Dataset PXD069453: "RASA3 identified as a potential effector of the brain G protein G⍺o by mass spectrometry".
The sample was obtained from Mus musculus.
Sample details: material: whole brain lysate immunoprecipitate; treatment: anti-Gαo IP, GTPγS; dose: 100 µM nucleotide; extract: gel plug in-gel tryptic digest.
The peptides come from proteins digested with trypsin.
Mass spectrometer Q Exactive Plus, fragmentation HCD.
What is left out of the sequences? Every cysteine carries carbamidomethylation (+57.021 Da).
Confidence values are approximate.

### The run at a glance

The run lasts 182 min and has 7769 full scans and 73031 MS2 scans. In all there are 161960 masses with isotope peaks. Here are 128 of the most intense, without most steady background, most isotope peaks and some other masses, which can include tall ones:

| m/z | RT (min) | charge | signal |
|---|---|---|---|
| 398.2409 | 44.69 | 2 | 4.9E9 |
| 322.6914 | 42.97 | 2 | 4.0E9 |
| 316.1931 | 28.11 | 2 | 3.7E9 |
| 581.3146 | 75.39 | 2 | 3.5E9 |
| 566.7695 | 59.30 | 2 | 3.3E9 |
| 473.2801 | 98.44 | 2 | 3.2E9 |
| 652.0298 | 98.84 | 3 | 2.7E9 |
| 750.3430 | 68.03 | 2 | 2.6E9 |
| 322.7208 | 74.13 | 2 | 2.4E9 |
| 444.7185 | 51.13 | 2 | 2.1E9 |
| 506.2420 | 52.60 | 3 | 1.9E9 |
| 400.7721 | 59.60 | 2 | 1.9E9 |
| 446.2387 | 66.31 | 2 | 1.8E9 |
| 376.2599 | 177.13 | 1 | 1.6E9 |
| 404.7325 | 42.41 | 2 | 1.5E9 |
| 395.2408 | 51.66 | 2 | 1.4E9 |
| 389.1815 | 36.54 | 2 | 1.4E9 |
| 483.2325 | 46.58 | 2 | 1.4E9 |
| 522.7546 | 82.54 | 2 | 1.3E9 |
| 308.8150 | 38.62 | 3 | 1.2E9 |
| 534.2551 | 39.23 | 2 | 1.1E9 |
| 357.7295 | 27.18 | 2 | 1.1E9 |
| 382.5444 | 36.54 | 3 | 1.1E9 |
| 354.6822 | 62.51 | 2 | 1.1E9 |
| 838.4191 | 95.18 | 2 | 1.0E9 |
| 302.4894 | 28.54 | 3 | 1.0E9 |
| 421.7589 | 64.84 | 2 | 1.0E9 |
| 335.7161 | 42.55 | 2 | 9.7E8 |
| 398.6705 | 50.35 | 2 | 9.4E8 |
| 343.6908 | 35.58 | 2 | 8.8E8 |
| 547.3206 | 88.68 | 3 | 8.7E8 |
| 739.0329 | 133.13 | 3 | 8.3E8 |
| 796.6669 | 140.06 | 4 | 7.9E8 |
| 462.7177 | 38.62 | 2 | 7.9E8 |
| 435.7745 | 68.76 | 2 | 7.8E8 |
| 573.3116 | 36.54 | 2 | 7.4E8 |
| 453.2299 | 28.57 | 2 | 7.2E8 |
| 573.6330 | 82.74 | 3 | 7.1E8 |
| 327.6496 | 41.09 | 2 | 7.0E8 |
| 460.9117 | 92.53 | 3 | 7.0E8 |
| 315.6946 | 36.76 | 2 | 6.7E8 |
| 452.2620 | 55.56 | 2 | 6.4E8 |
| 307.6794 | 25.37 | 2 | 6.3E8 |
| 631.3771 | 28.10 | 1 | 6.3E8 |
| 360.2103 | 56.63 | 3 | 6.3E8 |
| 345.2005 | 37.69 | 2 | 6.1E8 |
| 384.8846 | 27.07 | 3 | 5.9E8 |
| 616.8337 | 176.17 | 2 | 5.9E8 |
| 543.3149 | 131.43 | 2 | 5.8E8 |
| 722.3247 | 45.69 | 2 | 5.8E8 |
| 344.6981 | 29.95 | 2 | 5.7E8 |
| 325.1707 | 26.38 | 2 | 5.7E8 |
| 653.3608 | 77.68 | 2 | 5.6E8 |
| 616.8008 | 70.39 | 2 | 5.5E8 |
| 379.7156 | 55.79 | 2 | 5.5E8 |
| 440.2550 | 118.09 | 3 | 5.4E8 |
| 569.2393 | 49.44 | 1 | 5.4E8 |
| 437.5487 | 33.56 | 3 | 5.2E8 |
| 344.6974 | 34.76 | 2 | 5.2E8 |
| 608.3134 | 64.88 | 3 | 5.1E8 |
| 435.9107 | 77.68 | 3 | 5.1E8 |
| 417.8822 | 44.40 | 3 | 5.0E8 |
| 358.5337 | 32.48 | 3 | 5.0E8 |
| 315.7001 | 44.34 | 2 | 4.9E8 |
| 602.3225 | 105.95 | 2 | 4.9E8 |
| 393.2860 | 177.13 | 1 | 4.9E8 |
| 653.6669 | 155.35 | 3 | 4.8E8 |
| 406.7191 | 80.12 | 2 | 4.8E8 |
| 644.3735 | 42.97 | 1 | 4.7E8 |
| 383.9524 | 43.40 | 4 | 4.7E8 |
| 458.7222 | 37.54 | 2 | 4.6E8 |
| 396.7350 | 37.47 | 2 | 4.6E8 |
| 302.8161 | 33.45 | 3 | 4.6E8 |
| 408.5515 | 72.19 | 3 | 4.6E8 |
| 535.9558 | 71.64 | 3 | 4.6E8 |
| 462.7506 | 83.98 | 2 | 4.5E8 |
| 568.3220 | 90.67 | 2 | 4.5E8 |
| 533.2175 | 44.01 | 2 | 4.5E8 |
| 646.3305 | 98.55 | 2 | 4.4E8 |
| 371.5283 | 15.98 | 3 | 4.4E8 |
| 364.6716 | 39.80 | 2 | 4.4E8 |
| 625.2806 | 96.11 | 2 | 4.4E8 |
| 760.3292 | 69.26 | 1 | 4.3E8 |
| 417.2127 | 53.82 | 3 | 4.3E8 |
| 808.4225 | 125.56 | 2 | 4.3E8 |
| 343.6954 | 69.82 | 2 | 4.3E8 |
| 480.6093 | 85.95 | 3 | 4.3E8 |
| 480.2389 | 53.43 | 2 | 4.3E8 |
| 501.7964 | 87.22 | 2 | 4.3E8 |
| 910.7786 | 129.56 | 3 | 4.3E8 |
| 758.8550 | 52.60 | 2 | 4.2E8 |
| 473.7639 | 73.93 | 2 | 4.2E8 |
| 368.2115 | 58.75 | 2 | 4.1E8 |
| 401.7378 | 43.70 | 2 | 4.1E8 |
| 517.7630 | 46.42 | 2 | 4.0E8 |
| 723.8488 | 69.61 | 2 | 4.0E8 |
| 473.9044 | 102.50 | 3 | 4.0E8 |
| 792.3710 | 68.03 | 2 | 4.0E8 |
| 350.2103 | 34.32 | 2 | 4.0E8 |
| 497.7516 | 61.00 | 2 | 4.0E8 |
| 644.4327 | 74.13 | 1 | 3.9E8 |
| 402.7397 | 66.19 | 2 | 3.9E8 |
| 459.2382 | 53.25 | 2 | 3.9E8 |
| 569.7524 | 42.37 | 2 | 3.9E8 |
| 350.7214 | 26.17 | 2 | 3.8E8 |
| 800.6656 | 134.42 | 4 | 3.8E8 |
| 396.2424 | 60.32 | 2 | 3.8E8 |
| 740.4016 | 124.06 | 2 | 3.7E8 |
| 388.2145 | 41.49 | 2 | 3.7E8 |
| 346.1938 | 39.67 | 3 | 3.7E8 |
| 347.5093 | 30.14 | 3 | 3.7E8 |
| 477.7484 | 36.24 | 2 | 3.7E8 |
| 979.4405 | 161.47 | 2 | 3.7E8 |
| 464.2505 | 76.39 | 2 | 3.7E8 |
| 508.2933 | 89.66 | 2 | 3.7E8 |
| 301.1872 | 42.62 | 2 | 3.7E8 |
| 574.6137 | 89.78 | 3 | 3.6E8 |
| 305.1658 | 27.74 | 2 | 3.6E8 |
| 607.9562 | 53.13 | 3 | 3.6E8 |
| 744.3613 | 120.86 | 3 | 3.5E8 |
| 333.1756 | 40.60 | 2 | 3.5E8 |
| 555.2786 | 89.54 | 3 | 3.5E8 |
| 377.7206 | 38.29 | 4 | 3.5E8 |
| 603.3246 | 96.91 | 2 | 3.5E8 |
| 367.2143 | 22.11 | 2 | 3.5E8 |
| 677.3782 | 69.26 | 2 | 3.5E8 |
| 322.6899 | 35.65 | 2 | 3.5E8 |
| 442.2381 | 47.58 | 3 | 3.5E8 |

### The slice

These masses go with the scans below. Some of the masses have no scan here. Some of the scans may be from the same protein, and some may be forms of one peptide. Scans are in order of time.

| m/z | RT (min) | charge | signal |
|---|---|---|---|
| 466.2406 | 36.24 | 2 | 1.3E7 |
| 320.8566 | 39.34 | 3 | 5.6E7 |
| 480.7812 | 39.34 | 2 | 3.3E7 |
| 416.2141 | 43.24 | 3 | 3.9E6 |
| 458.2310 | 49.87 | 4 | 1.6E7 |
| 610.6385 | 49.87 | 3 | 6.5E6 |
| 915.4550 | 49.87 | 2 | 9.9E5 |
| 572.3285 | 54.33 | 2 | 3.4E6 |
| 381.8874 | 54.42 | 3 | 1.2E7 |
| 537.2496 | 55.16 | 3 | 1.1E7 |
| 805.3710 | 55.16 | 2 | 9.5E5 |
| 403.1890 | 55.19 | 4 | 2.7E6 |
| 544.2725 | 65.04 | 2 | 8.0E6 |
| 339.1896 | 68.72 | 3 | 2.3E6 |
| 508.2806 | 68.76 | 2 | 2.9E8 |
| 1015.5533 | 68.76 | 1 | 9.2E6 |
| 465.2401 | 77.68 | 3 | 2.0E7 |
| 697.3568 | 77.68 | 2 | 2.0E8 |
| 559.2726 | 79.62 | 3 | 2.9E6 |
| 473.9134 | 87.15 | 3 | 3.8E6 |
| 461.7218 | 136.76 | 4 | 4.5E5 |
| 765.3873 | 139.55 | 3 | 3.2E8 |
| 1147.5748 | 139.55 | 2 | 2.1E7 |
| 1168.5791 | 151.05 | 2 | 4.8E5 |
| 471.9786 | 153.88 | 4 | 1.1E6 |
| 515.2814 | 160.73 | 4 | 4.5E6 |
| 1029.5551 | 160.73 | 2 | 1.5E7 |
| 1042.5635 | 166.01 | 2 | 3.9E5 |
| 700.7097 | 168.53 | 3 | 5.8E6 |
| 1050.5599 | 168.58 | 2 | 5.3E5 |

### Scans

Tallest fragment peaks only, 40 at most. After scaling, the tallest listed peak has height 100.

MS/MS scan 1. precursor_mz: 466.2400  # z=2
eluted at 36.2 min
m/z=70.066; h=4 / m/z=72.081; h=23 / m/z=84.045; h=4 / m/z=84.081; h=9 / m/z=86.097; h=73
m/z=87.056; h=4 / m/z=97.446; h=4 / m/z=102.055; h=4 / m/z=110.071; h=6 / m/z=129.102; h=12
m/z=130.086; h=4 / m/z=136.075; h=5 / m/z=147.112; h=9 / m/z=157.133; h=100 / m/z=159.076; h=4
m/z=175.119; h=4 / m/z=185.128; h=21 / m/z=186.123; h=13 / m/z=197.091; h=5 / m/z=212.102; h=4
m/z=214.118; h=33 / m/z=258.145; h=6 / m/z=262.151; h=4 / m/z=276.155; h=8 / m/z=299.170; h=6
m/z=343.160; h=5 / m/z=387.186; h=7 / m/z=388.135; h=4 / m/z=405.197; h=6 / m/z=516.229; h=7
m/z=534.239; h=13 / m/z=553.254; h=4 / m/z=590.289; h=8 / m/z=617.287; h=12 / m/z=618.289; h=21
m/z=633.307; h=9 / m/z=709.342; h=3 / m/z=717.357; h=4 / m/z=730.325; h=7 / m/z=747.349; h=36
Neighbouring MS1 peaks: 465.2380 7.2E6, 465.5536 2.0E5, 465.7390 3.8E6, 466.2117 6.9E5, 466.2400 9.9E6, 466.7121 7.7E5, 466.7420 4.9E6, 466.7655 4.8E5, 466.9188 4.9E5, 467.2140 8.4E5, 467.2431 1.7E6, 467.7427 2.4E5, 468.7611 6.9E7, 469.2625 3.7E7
Peak annotations: 147.112 y1 +K, 276.155 y2 +E, 405.197 y3 +E, 534.239 y4 +Q(+0.98), 633.307 y5 +V, 747.349 y6 +N, 185.128 b2 +AI, 299.170 b3 +N, 129.102 y1-18, 130.086 y1-17, 258.145 y2-18, 387.186 y3-18, 516.229 y4-18, 730.325 y6-17, 157.133 a2, 186.123 internal-NV-28, 214.118 internal-NV, 343.160 internal-NVQ(+0.98), 388.135 internal-Q(+0.98)EE, 72.081 Imm-V, 84.045 Imm-E-18, 84.081 Imm-K-17, 86.097 Imm-L/I, 87.056 Imm-N, 102.055 Imm-E
Peptide call: AINVQ(+0.98)EEK
Confidence in the match: 99%
Alternative assignments: none

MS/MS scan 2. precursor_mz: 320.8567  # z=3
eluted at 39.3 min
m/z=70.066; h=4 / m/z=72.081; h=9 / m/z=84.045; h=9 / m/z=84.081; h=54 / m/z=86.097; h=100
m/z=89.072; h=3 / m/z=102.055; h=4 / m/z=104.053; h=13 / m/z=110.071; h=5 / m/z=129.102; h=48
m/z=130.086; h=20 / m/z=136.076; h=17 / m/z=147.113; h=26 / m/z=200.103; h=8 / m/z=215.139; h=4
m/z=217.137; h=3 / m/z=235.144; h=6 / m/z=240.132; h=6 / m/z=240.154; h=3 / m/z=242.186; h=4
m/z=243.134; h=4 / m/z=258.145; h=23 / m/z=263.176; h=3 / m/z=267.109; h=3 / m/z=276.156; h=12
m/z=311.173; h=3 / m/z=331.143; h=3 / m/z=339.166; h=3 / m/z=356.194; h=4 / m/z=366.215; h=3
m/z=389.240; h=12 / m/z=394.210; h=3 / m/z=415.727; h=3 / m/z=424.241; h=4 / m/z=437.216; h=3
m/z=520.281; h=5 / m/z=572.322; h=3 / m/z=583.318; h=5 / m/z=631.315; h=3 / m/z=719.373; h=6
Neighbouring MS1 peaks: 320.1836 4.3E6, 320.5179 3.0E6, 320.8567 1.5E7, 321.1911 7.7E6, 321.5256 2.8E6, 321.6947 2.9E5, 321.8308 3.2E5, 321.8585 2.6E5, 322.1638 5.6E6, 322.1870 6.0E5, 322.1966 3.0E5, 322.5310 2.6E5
Peak annotations: 147.113 y1 +K, 276.156 y2 +E, 389.240 y3 +I, 520.281 y4 +M, 719.373 y6 +AQ, 424.241 y7^2+ +K, 242.186 b2 +LK, 572.322 b5 +AQM, 129.102 y1-18, 130.086 y1-17, 258.145 y2-18, 631.315 y5-17, 415.727 y7-17^2+, 200.103 internal-AQ, 215.139 internal-IE-28, 243.134 internal-IE, 331.143 internal-AQM, 84.045 Imm-E-18, 84.081 Imm-K-17, 86.097 Imm-L/I, 102.055 Imm-E, 104.053 Imm-M
Peptide call: LKAQMIEK
Confidence in the match: 99%
Alternative assignments: none

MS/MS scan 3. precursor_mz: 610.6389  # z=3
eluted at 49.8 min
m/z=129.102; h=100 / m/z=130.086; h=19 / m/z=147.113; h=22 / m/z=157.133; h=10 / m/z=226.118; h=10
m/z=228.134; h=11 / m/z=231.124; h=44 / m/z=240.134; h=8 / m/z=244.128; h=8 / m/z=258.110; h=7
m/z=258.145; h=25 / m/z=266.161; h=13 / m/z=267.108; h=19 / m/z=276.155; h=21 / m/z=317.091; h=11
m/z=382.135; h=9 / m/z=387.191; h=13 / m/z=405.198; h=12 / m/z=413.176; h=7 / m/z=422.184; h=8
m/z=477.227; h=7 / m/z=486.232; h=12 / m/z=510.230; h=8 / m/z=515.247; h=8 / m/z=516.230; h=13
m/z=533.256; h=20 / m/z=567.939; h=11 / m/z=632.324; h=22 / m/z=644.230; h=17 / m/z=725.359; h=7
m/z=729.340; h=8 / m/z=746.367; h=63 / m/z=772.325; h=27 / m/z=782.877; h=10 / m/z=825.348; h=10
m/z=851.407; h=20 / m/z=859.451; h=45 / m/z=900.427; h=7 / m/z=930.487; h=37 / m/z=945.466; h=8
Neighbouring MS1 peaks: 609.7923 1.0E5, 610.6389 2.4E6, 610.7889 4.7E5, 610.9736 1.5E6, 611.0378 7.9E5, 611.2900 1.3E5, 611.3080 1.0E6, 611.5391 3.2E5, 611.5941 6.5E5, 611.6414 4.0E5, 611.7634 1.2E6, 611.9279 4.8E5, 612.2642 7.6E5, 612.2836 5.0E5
Compared with scan 1, the neutral mass is about 898.43 Da heavier. Recurring here: that scan's y1, y2 and y3.
Peak annotations: 147.113 y1 +K, 276.155 y2 +E, 405.198 y3 +E, 533.256 y4 +Q, 632.324 y5 +V, 746.367 y6 +N, 859.451 y7 +I, 930.487 y8 +A, 782.877 y13^2+, 851.407 y14^2+ +H, 567.939 y14^3+, 266.161 b2 +KH, 510.230 b4 +ED, 772.325 b6 +FD, 900.427 b7 +K, 486.232 b8^2+ +A, 129.102 y1-18, 130.086 y1-17, 258.145 y2-18, 387.191 y3-18, 515.247 y4-18, 516.230 y4-17, 729.340 y6-17, 477.227 b8-18^2+, 228.134 internal-IN, 244.128 internal-DK, 258.110 internal-QE, 267.108 internal-HE, 382.135 internal-HED
Peptide call: KHEDFDKAINVQEEK
Confidence in the match: 99%
Alternative assignments: none

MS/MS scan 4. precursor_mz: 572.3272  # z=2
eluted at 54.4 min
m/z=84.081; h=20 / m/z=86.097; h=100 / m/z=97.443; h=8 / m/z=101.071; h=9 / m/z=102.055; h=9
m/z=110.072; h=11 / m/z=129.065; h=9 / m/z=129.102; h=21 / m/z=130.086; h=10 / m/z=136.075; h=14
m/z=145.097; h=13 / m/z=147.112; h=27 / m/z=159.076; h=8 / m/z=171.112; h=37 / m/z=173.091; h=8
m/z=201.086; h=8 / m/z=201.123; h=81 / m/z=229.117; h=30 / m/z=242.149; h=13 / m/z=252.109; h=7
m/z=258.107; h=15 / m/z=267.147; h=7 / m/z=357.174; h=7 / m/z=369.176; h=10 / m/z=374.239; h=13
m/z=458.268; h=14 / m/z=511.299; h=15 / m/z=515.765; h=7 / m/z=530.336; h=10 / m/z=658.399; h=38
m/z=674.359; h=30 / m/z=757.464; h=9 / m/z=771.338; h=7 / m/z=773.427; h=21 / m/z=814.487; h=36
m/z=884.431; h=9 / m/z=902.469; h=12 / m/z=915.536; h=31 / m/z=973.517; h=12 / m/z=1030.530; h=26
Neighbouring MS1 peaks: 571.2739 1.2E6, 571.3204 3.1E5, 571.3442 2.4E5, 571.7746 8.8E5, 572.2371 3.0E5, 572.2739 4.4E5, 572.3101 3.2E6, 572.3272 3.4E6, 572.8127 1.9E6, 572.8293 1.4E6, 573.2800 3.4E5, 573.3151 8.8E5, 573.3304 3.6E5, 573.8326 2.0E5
Peak annotations: 147.112 y1 +K, 530.336 y4 +NLR, 658.399 y5 +Q, 757.464 y6 +V, 814.487 y7 +G, 915.536 y8 +T, 458.268 y8^2+, 229.117 b2 +DL, 129.102 y1-18, 130.086 y1-17, 369.176 b4-18, 201.123 a2, 159.076 internal-TG, 84.081 Imm-K-17, 86.097 Imm-L/I, 101.071 Imm-Q
Peptide call: DLTGVQNLRK
Confidence in the match: 99%
Alternative assignments: none
Probably mixed in: IGAEVYHNLK [z=2] - 171.112 b2, 242.149 b3, 374.239 y3, 511.299 y4, 674.359 y5, 773.427 y6, 902.469 y7, 1030.530 y9

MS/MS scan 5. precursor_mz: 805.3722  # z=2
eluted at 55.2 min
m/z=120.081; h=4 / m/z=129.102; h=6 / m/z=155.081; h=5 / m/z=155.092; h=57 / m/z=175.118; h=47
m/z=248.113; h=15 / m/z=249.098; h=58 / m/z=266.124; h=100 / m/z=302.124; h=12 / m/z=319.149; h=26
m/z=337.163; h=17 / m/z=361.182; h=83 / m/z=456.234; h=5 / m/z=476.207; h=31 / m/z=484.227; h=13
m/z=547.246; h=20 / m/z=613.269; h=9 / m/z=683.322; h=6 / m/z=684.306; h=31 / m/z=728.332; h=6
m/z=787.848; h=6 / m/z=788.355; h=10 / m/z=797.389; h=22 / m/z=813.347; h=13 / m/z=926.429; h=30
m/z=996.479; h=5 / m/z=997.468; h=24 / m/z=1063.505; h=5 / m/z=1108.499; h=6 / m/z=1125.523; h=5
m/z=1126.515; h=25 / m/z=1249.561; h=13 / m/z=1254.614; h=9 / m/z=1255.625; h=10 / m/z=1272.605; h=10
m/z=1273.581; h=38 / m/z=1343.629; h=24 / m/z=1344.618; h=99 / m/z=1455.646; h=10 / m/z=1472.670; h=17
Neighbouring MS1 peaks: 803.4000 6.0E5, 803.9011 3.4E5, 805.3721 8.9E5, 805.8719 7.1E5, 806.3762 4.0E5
Peak annotations: 175.118 y1 +R, 361.182 y3 +AD, 476.207 y4 +N(+0.98), 547.246 y5 +A, 797.389 y7 +LH, 997.468 y9 +AE, 1126.515 y10 +E, 1273.581 y11 +F, 1344.618 y12 +A, 1472.670 y13 +Q, 266.124 b2 +HQ, 337.163 b3 +A, 484.227 b4 +F, 613.269 b5 +E, 684.306 b6 +A, 813.347 b7 +E, 926.429 b8 +L, 1063.505 b9 +H, 1249.561 b11 +AN(+0.98), 1108.499 y10-18, 1455.646 y13-17, 728.332 y13-17^2+, 248.113 b2-18, 249.098 b2-17, 319.149 b3-18, 456.234 a4, 120.081 Imm-F
Peptide call: HQAFEAELHAN(+0.98)ADR
Confidence in the match: 99%
Alternative assignments: none

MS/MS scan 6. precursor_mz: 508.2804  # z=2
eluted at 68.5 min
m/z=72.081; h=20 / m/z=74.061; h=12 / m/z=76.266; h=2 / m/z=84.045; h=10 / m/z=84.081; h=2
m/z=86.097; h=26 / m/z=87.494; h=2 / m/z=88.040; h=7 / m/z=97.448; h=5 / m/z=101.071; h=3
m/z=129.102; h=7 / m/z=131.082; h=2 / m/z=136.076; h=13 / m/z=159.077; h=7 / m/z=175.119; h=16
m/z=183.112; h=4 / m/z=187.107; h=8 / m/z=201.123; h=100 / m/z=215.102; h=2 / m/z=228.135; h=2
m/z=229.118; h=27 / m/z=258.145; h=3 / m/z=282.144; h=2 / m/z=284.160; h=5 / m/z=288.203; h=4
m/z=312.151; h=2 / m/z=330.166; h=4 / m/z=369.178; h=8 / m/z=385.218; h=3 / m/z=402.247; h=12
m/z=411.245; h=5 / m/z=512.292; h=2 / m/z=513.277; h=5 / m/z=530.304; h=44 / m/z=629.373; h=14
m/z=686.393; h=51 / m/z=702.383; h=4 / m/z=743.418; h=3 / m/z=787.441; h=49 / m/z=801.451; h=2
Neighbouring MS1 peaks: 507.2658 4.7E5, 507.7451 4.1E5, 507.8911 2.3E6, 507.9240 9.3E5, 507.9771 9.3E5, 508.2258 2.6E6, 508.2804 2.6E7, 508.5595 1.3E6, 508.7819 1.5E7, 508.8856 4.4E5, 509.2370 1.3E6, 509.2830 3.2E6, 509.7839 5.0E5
Relative to scan 4, this peptide measures about 128.09 Da lighter. The peaks in common include scan 4's b2. Moved by the same mass: that scan's y4 to 402.247 (y3 here), y5 to 530.304 (y4 here), y6 to 629.373 (y5 here), y7 to 686.393 (y6 here), y8 to 787.441 (y7 here).
Peak annotations: 175.119 y1 +R, 288.203 y2 +L, 402.247 y3 +N, 530.304 y4 +Q, 629.373 y5 +V, 686.393 y6 +G, 787.441 y7 +T, 229.118 b2 +DL, 330.166 b3 +T, 385.218 y3-17, 512.292 y4-18, 513.277 y4-17, 312.151 b3-18, 369.178 b4-18, 88.040 a1, 201.123 a2, 131.082 internal-TG-28, 159.077 internal-TG, 228.135 internal-VQ, 258.145 internal-TGV, 72.081 Imm-V, 74.061 Imm-T, 84.045 Imm-Q-17, 86.097 Imm-L/I, 101.071 Imm-Q
Peptide call: DLTGVQNLR
Confidence in the match: 99%
Alternative assignments: none

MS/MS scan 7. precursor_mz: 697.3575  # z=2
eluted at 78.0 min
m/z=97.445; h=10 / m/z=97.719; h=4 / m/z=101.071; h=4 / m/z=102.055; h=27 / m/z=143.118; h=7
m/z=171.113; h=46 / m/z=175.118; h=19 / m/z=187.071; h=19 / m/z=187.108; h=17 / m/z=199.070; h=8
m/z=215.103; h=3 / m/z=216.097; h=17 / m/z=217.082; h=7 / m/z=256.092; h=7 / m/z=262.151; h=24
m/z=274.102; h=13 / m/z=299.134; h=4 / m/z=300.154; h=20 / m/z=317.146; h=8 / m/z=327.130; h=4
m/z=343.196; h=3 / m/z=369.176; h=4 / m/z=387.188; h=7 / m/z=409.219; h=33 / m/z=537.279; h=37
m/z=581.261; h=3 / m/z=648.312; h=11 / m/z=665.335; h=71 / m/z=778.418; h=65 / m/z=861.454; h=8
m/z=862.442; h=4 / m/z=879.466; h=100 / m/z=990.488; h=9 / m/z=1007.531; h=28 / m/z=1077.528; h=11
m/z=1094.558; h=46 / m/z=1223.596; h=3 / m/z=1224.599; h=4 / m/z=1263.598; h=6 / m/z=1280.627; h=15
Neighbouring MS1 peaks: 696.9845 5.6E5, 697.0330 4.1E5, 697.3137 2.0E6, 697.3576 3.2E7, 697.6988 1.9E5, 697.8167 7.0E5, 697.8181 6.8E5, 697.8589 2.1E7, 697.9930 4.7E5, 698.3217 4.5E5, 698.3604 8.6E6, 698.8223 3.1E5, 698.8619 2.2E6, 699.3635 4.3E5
Peak annotations: 175.118 y1 +R, 262.151 y2 +S, 409.219 y3 +F, 537.279 y4 +Q, 665.335 y5 +Q, 778.418 y6 +L, 879.466 y7 +T, 1007.531 y8 +Q, 1094.558 y9 +S, 1223.596 y10 +E, 1280.627 y11 +G, 171.113 b2 +LG, 300.154 b3 +E, 387.188 b4 +S, 648.312 y5-17, 861.454 y7-18, 862.442 y7-17, 990.488 y8-17, 1077.528 y9-17, 1263.598 y11-17, 369.176 b4-18, 143.118 a2, 187.071 internal-GE, 199.070 internal-ES-18, 216.097 internal-SQ, 217.082 internal-ES, 256.092 internal-GES-18, 274.102 internal-GES, 299.134 internal-SQT-18, 317.146 internal-SQT, 343.196 internal-QTL, 101.071 Imm-Q, 102.055 Imm-E, 1224.599 y10 iso1
Peptide call: LGESQTLQQFSR
Confidence in the match: 99%
Alternative assignments: none

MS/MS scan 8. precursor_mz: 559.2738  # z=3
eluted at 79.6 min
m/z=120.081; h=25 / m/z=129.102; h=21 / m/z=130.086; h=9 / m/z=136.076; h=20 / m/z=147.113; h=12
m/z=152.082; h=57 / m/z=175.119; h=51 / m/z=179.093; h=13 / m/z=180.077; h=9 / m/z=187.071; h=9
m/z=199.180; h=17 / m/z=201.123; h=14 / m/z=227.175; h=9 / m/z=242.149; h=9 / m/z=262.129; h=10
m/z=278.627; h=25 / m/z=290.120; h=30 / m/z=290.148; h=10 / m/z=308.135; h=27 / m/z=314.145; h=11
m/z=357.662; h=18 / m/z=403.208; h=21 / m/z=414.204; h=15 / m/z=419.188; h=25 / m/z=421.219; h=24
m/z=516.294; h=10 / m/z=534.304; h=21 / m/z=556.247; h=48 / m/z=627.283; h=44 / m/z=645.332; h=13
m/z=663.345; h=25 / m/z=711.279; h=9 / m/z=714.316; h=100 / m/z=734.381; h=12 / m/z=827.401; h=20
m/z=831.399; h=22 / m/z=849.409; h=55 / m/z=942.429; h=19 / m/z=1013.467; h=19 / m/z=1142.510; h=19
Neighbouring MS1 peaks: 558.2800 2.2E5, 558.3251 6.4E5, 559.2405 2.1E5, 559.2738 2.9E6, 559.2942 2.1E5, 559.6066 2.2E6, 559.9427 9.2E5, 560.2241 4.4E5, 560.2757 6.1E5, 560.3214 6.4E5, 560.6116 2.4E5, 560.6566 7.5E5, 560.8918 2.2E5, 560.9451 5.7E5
Peak annotations: 175.119 y1 +R, 290.148 y2 +D, 419.188 y3 +E, 556.247 y4 +H, 278.627 y4^2+, 627.283 y5 +A, 314.145 y5^2+, 714.316 y6 +S, 357.662 y6^2+, 827.401 y7 +I, 414.204 y7^2+, 942.429 y8 +D, 1013.467 y9 +A, 1142.510 y10 +E, 180.077 b1 +(+42.01)-H, 308.135 b2 +Q, 421.219 b3 +L, 534.304 b4 +L, 663.345 b5 +E, 734.381 b6 +A, 849.409 b7 +D, 403.208 b3-18, 516.294 b4-18, 645.332 b5-18, 831.399 b7-18, 152.082 a1, 187.071 internal-AD, 199.180 internal-LL-28, 201.123 internal-IS, 227.175 internal-LL, 242.149 internal-QL
Peptide call: (+42.01)-HQLLEADISAHEDR
Confidence in the match: 90%
Alternative assignments: none

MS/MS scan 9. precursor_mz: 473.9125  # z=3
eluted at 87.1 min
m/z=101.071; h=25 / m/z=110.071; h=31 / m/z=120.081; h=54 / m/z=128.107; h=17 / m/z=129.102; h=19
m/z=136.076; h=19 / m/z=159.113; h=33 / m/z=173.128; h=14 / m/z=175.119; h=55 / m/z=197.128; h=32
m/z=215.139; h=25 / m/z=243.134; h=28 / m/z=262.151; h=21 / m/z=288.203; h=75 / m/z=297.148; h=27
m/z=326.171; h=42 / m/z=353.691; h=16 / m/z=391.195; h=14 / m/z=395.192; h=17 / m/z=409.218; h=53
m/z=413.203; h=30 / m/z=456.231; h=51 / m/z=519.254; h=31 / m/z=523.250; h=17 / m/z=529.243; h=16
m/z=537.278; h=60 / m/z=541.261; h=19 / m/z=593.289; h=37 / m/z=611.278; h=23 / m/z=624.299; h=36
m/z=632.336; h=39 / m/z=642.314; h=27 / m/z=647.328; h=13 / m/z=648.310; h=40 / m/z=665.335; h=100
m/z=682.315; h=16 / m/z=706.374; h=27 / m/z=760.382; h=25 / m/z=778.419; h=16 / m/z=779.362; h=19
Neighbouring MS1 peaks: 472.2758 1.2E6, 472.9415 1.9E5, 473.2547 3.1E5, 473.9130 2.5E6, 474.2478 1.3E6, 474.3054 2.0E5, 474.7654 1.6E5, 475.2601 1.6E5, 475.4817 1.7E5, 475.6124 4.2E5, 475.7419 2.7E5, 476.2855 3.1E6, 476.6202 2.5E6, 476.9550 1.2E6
Compared with scan 7, the neutral mass is about 26.02 Da heavier. Shared peaks include scan 7's y1, y2, y3, y4, y5 and y6. Moved by the same mass: scan 7's b2 to 197.128, b3 to 326.171, b4 to 413.203.
Peak annotations: 175.119 y1 +R, 262.151 y2 +S, 409.218 y3 +F, 537.278 y4 +Q, 665.335 y5 +Q, 778.419 y6 +L, 197.128 b2 +(+26.02)-LG, 326.171 b3 +E, 413.203 b4 +S, 541.261 b5 +Q, 642.314 b6 +T, 647.328 y5-18, 648.310 y5-17, 395.192 b4-18, 523.250 b5-18, 624.299 b6-18, 215.139 internal-TL, 101.071 Imm-Q, 120.081 Imm-F
Peptide call: (+26.02)-LGESQTLQQFSR
Confidence in the match: 90%
Alternative assignments: none

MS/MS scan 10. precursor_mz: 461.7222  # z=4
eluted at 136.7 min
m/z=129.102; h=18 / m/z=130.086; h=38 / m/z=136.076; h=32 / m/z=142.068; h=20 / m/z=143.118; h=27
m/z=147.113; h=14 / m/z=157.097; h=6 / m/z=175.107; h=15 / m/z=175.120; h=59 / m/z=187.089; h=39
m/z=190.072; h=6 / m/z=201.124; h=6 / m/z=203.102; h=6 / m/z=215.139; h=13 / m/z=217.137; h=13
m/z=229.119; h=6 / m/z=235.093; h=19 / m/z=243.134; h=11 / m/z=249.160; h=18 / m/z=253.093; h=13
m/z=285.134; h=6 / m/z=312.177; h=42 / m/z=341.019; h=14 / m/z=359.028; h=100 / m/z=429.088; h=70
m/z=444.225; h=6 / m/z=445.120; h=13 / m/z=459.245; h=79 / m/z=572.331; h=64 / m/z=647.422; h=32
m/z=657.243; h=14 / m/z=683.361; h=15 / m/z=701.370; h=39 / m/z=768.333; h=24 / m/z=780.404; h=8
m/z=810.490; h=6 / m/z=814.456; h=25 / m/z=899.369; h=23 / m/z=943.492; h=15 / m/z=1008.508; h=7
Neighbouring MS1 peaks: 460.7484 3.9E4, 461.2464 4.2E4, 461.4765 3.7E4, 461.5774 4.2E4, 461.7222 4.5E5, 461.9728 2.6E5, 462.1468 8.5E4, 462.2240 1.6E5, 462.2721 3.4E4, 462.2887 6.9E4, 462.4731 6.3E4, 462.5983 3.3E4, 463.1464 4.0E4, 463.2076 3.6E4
Peak annotations: 175.120 y1 +R, 312.177 y2 +H, 459.245 y3 +F, 572.331 y4 +L, 701.370 y5 +Q(+0.98), 814.456 y6 +L, 943.492 y7 +E, 235.093 a2
Peptide call: MMLDHCLELQ(+0.98)LFHR
Confidence in the match: 99%
Alternative assignments: none

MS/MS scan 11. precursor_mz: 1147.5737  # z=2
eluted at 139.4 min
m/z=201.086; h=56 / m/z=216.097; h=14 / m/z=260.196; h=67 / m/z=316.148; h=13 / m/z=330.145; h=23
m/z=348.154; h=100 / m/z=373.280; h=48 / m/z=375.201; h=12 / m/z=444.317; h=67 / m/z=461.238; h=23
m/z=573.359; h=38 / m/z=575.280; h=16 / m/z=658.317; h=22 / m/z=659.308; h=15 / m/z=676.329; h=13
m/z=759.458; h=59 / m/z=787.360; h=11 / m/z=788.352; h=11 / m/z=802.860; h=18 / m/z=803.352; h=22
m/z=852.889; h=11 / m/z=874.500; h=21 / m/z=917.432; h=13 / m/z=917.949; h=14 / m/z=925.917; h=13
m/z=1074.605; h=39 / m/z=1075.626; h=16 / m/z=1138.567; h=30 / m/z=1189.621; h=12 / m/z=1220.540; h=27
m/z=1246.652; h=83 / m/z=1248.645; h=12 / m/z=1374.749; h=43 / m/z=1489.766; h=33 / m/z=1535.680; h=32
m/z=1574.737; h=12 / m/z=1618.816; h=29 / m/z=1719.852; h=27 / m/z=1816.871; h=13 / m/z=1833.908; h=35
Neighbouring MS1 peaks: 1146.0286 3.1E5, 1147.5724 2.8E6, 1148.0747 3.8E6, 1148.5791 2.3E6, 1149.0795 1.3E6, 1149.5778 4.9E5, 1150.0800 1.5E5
Peak annotations: 260.196 y2 +IK, 373.280 y3 +L, 444.317 y4 +A, 573.359 y5 +E, 759.458 y7 +SV, 1074.605 y10 +SLD, 1189.621 y11 +D, 1246.652 y12 +G, 1374.749 y13 +K, 1489.766 y14 +D, 1618.816 y15 +E, 1719.852 y16 +T, 1833.908 y17 +N, 201.086 b2 +EA, 348.154 b3 +F, 461.238 b4 +L, 575.280 b5 +N, 676.329 b6 +T, 1220.540 b11, 1535.680 b14 +SLD, 925.917 b17^2+ +SVE, 1816.871 y17-17, 330.145 b3-18, 658.317 b6-18, 659.308 b6-17, 787.360 b7-18, 788.352 b7-17, 802.860 b15-18^2+, 803.352 b15-17^2+, 852.889 b16-17^2+, 1138.567 prec-18^2+, 216.097 internal-NT, 316.148 internal-DSL, 375.201 internal-FLN
Peptide call: EAFLNTEDKGDSLDSVEALIK
Confidence in the match: 99%
Alternative assignments: none

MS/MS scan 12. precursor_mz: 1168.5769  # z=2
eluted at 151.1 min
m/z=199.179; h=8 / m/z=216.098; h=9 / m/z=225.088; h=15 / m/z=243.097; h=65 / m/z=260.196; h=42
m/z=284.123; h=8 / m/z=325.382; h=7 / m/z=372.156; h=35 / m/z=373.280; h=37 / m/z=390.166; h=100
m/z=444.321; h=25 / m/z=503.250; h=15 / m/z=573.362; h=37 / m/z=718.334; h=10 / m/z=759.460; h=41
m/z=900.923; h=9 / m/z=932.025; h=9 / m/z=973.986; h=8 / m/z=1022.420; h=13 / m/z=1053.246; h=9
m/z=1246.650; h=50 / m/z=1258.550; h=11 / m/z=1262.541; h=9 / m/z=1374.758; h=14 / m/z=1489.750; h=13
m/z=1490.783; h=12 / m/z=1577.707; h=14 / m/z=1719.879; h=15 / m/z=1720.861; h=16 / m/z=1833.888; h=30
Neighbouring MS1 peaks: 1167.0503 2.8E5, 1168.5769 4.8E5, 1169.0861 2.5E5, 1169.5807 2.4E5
Relative to scan 11, the neutral mass is about 42.01 Da heavier. Recurring here: scan 11's y4, y5, y7, y12, y13, y14, y16 and y17. Moved by the same mass: scan 11's b2 to 243.097, b3 to 390.166, b4 to 503.250, b6 to 718.334, b11 to 1262.541.
Peak annotations: 260.196 y2 +IK, 373.280 y3 +L, 444.321 y4 +A, 573.362 y5 +E, 759.460 y7 +SV, 1246.650 y12, 1374.758 y13 +K, 1489.750 y14 +D, 1719.879 y16 +TE, 1833.888 y17 +N, 973.986 y18^2+ +L, 243.097 b2 +(+42.01)-EA, 390.166 b3 +F, 503.250 b4 +L, 718.334 b6 +NT, 1262.541 b11, 1577.707 b14 +SLD, 225.088 b2-18, 372.156 b3-18, 216.098 internal-NT
Peptide call: (+42.01)-EAFLNTEDKGDSLDSVEALIK
Confidence in the match: 80%
Alternative assignments: none

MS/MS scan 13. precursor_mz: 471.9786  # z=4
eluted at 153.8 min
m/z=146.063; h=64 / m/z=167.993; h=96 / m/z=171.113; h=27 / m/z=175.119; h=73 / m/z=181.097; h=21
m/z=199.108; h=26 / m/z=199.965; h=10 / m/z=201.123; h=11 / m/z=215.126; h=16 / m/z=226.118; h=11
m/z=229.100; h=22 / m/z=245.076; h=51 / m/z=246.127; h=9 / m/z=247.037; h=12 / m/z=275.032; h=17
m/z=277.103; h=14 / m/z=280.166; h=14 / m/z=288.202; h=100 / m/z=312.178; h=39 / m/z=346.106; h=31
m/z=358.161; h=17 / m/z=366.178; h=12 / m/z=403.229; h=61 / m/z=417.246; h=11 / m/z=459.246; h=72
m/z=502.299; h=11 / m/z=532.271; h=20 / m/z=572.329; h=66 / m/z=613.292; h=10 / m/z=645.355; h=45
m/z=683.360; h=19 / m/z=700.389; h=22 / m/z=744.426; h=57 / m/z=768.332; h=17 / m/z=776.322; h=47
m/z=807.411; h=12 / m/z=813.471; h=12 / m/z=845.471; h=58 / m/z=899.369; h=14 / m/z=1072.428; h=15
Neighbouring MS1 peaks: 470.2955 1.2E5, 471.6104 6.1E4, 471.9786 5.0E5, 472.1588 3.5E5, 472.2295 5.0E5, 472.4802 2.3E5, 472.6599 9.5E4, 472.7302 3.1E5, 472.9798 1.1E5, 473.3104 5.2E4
Peak annotations: 175.119 y1 +R, 312.178 y2 +H, 459.246 y3 +F, 572.329 y4 +L, 700.389 y5 +Q, 813.471 y6 +L, 1072.428 b8, 683.360 y5-17, 146.063 a1, 277.103 a2, 366.178 internal-LDH, 502.299 internal-LQLF
Peptide call: (+42.01)-MMLDHCLELQLFHR
Confidence in the match: 35%
Alternative assignments: none

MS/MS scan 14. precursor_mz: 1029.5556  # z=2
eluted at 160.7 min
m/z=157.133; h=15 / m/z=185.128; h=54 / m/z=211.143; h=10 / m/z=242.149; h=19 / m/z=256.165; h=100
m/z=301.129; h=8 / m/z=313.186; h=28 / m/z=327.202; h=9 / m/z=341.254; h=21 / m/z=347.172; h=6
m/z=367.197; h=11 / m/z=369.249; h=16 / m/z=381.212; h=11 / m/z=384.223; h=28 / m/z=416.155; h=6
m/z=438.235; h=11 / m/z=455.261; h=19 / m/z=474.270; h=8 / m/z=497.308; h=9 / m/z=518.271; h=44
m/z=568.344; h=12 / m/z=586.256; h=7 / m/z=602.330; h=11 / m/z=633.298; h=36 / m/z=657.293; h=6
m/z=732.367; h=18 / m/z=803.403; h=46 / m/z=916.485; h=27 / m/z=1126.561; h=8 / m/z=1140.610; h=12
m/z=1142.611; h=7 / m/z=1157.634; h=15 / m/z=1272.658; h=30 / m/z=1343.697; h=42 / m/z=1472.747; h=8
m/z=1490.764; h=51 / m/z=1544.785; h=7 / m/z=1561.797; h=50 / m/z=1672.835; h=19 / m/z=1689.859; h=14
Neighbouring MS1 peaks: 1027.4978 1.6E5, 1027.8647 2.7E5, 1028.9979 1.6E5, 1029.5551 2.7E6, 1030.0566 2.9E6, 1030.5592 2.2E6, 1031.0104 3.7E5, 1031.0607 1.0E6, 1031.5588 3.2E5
Peak annotations: 381.212 y3 +YAK, 518.271 y4 +H, 633.298 y5 +D, 732.367 y6 +V, 803.403 y7 +A, 916.485 y8 +I, 1157.634 y10 +QL, 1272.658 y11 +D, 1343.697 y12 +A, 1490.764 y13 +F, 1561.797 y14 +A, 1689.859 y15 +Q, 185.128 b2 +IA, 256.165 b3 +A, 369.249 b4 +L, 497.308 b5 +Q, 568.344 b6 +A, 1142.611 b11, 1140.610 y10-17, 1472.747 y13-18, 1544.785 y14-17, 1672.835 y15-17, 157.133 a2, 341.254 a4, 242.149 internal-LQ, 301.129 internal-HY, 313.186 internal-ALQ, 347.172 internal-QAF, 384.223 internal-AALQ, 416.155 internal-DHY
Peptide call: IAALQAFADQLIAVDHYAK
Confidence in the match: 99%
Alternative assignments: none

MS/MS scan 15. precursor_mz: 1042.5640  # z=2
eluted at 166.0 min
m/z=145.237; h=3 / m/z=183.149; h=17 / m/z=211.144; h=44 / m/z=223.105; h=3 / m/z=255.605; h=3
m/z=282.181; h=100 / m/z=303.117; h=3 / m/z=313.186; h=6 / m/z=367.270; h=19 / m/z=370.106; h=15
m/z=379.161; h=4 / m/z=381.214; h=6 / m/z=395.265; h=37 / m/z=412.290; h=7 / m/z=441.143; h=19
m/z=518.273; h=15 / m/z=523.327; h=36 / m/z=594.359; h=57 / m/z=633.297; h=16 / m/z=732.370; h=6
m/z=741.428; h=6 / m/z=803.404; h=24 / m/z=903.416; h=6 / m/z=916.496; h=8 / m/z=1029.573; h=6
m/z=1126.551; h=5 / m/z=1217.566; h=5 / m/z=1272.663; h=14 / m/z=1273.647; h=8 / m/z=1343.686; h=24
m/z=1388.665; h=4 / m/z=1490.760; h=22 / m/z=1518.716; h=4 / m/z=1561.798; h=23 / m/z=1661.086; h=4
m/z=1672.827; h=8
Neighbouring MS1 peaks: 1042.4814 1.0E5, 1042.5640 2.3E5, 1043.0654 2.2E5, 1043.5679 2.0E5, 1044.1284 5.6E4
Against scan 14, this peptide measures about 26.02 Da heavier. Shared peaks include that scan's y5, y6, y7, y8, y11, y12, y13 and y14. Shifted by that mass: that scan's b2 to 211.144, b3 to 282.181, b4 to 395.265, b5 to 523.327, b6 to 594.359.
Peak annotations: 381.214 y3 +YAK, 518.273 y4 +H, 633.297 y5 +D, 732.370 y6 +V, 803.404 y7 +A, 916.496 y8 +I, 1029.573 y9 +L, 1272.663 y11 +DQ, 1343.686 y12 +A, 1490.760 y13 +F, 1561.798 y14 +A, 211.144 b2 +(+26.02)-IA, 282.181 b3 +A, 395.265 b4 +L, 523.327 b5 +Q, 594.359 b6 +A, 741.428 b7 +F, 1672.827 y15-17, 183.149 a2, 367.270 a4, 313.186 internal-ALQ
Peptide call: (+26.02)-IAALQAFADQLIAVDHYAK
Confidence in the match: 90%
Alternative assignments: none

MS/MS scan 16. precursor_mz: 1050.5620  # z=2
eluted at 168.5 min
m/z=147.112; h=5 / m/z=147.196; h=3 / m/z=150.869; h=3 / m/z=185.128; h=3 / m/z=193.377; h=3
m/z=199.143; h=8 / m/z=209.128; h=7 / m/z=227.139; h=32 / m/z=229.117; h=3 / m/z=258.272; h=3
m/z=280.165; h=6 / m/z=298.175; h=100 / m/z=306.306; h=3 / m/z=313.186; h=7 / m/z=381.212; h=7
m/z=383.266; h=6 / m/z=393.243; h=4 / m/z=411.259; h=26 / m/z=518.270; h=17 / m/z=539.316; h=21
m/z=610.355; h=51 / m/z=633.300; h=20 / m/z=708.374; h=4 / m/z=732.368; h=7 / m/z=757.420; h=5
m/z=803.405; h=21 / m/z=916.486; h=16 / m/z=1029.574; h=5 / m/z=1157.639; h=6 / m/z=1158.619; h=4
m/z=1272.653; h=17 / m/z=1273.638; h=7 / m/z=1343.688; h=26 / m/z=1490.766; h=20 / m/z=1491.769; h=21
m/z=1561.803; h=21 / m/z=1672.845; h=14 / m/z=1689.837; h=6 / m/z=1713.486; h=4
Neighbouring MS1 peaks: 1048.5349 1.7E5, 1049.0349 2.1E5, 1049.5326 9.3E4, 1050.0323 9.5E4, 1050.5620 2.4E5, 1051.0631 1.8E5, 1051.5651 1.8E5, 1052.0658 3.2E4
Against scan 14, the neutral mass is about 42.01 Da heavier. The peaks in common include that scan's y7, y8, y10, y11, y12, y13, y14 and y15. Moved by the same mass: that scan's b2 to 227.139, b3 to 298.175, b4 to 411.259, b5 to 539.316, b6 to 610.355.
Peak annotations: 147.112 y1 +K, 381.212 y3 +YA, 518.270 y4 +H, 633.300 y5 +D, 732.368 y6 +V, 803.405 y7 +A, 916.486 y8 +I, 1029.574 y9 +L, 1157.639 y10 +Q, 1272.653 y11 +D, 1343.688 y12 +A, 1490.766 y13 +F, 1561.803 y14 +A, 1689.837 y15 +Q, 227.139 b2 +(+42.01)-IA, 298.175 b3 +A, 411.259 b4 +L, 539.316 b5 +Q, 610.355 b6 +A, 757.420 b7 +F, 1672.845 y15-17, 209.128 b2-18, 280.165 b3-18, 393.243 b4-18, 199.143 a2, 383.266 a4, 185.128 internal-AL, 313.186 internal-ALQ, 1491.769 y13 iso1
Peptide call: (+42.01)-IAALQAFADQLIAVDHYAK
Confidence in the match: 90%
Alternative assignments: none

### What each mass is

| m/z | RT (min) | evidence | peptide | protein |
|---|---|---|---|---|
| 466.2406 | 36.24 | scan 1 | AINVQ(+0.98)EEK | Sptan1 |
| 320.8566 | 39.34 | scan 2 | LKAQMIEK | Sptan1 |
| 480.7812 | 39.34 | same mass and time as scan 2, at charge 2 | LKAQMIEK | Sptan1 |
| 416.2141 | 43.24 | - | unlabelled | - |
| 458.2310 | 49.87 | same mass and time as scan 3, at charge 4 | KHEDFDKAINVQEEK | Sptan1 |
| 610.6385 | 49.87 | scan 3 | KHEDFDKAINVQEEK | Sptan1 |
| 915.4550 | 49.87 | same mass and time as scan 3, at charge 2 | KHEDFDKAINVQEEK | Sptan1 |
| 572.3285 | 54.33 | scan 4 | DLTGVQNLRK | Sptan1 |
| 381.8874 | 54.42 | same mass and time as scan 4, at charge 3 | DLTGVQNLRK | Sptan1 |
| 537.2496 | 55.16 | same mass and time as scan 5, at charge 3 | HQAFEAELHAN(+0.98)ADR | Sptan1 |
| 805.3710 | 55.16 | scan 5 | HQAFEAELHAN(+0.98)ADR | Sptan1 |
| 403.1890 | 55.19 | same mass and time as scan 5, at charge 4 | HQAFEAELHAN(+0.98)ADR | Sptan1 |
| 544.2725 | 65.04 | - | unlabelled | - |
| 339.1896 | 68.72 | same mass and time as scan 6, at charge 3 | DLTGVQNLR | Sptan1 |
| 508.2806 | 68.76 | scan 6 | DLTGVQNLR | Sptan1 |
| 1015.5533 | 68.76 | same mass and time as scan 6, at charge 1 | DLTGVQNLR | Sptan1 |
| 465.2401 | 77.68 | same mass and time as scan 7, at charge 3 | LGESQTLQQFSR | Sptan1 |
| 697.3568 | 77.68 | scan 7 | LGESQTLQQFSR | Sptan1 |
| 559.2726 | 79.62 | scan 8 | (+42.01)-HQLLEADISAHEDR | Sptan1 |
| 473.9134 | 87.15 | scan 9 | (+26.02)-LGESQTLQQFSR | Sptan1 |
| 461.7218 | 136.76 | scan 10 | MMLDHCLELQ(+0.98)LFHR | Sptan1 |
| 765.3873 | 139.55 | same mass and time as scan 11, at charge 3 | EAFLNTEDKGDSLDSVEALIK | Sptan1 |
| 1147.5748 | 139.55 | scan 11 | EAFLNTEDKGDSLDSVEALIK | Sptan1 |
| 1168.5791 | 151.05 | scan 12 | (+42.01)-EAFLNTEDKGDSLDSVEALIK (uncertain) | Sptan1, if the peptide is right |
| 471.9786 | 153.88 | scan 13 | (+42.01)-MMLDHCLELQLFHR (only a guess) | Sptan1, if the peptide is right |
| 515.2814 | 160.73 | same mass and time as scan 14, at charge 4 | IAALQAFADQLIAVDHYAK | Sptan1 |
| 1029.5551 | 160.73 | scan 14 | IAALQAFADQLIAVDHYAK | Sptan1 |
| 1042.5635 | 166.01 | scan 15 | (+26.02)-IAALQAFADQLIAVDHYAK | Sptan1 |
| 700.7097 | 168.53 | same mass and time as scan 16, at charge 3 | (+42.01)-IAALQAFADQLIAVDHYAK | Sptan1 |
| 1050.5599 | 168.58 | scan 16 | (+42.01)-IAALQAFADQLIAVDHYAK | Sptan1 |

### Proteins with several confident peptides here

- Scans 1, 2, 3, 4, 5, 6, 7, 8, 9, 10, 11, 14, 15 and 16: 11 peptides of Spectrin alpha chain, non-erythrocytic 1 (Sptan1, P16546). These scans cover residues 1439-1452, 1465-1519, 1536-1543, 1547-1558, 1592-1605, 1700-1713 and 1795-1804 of its 2472 residues. Scans 12 and 13 may belong here too.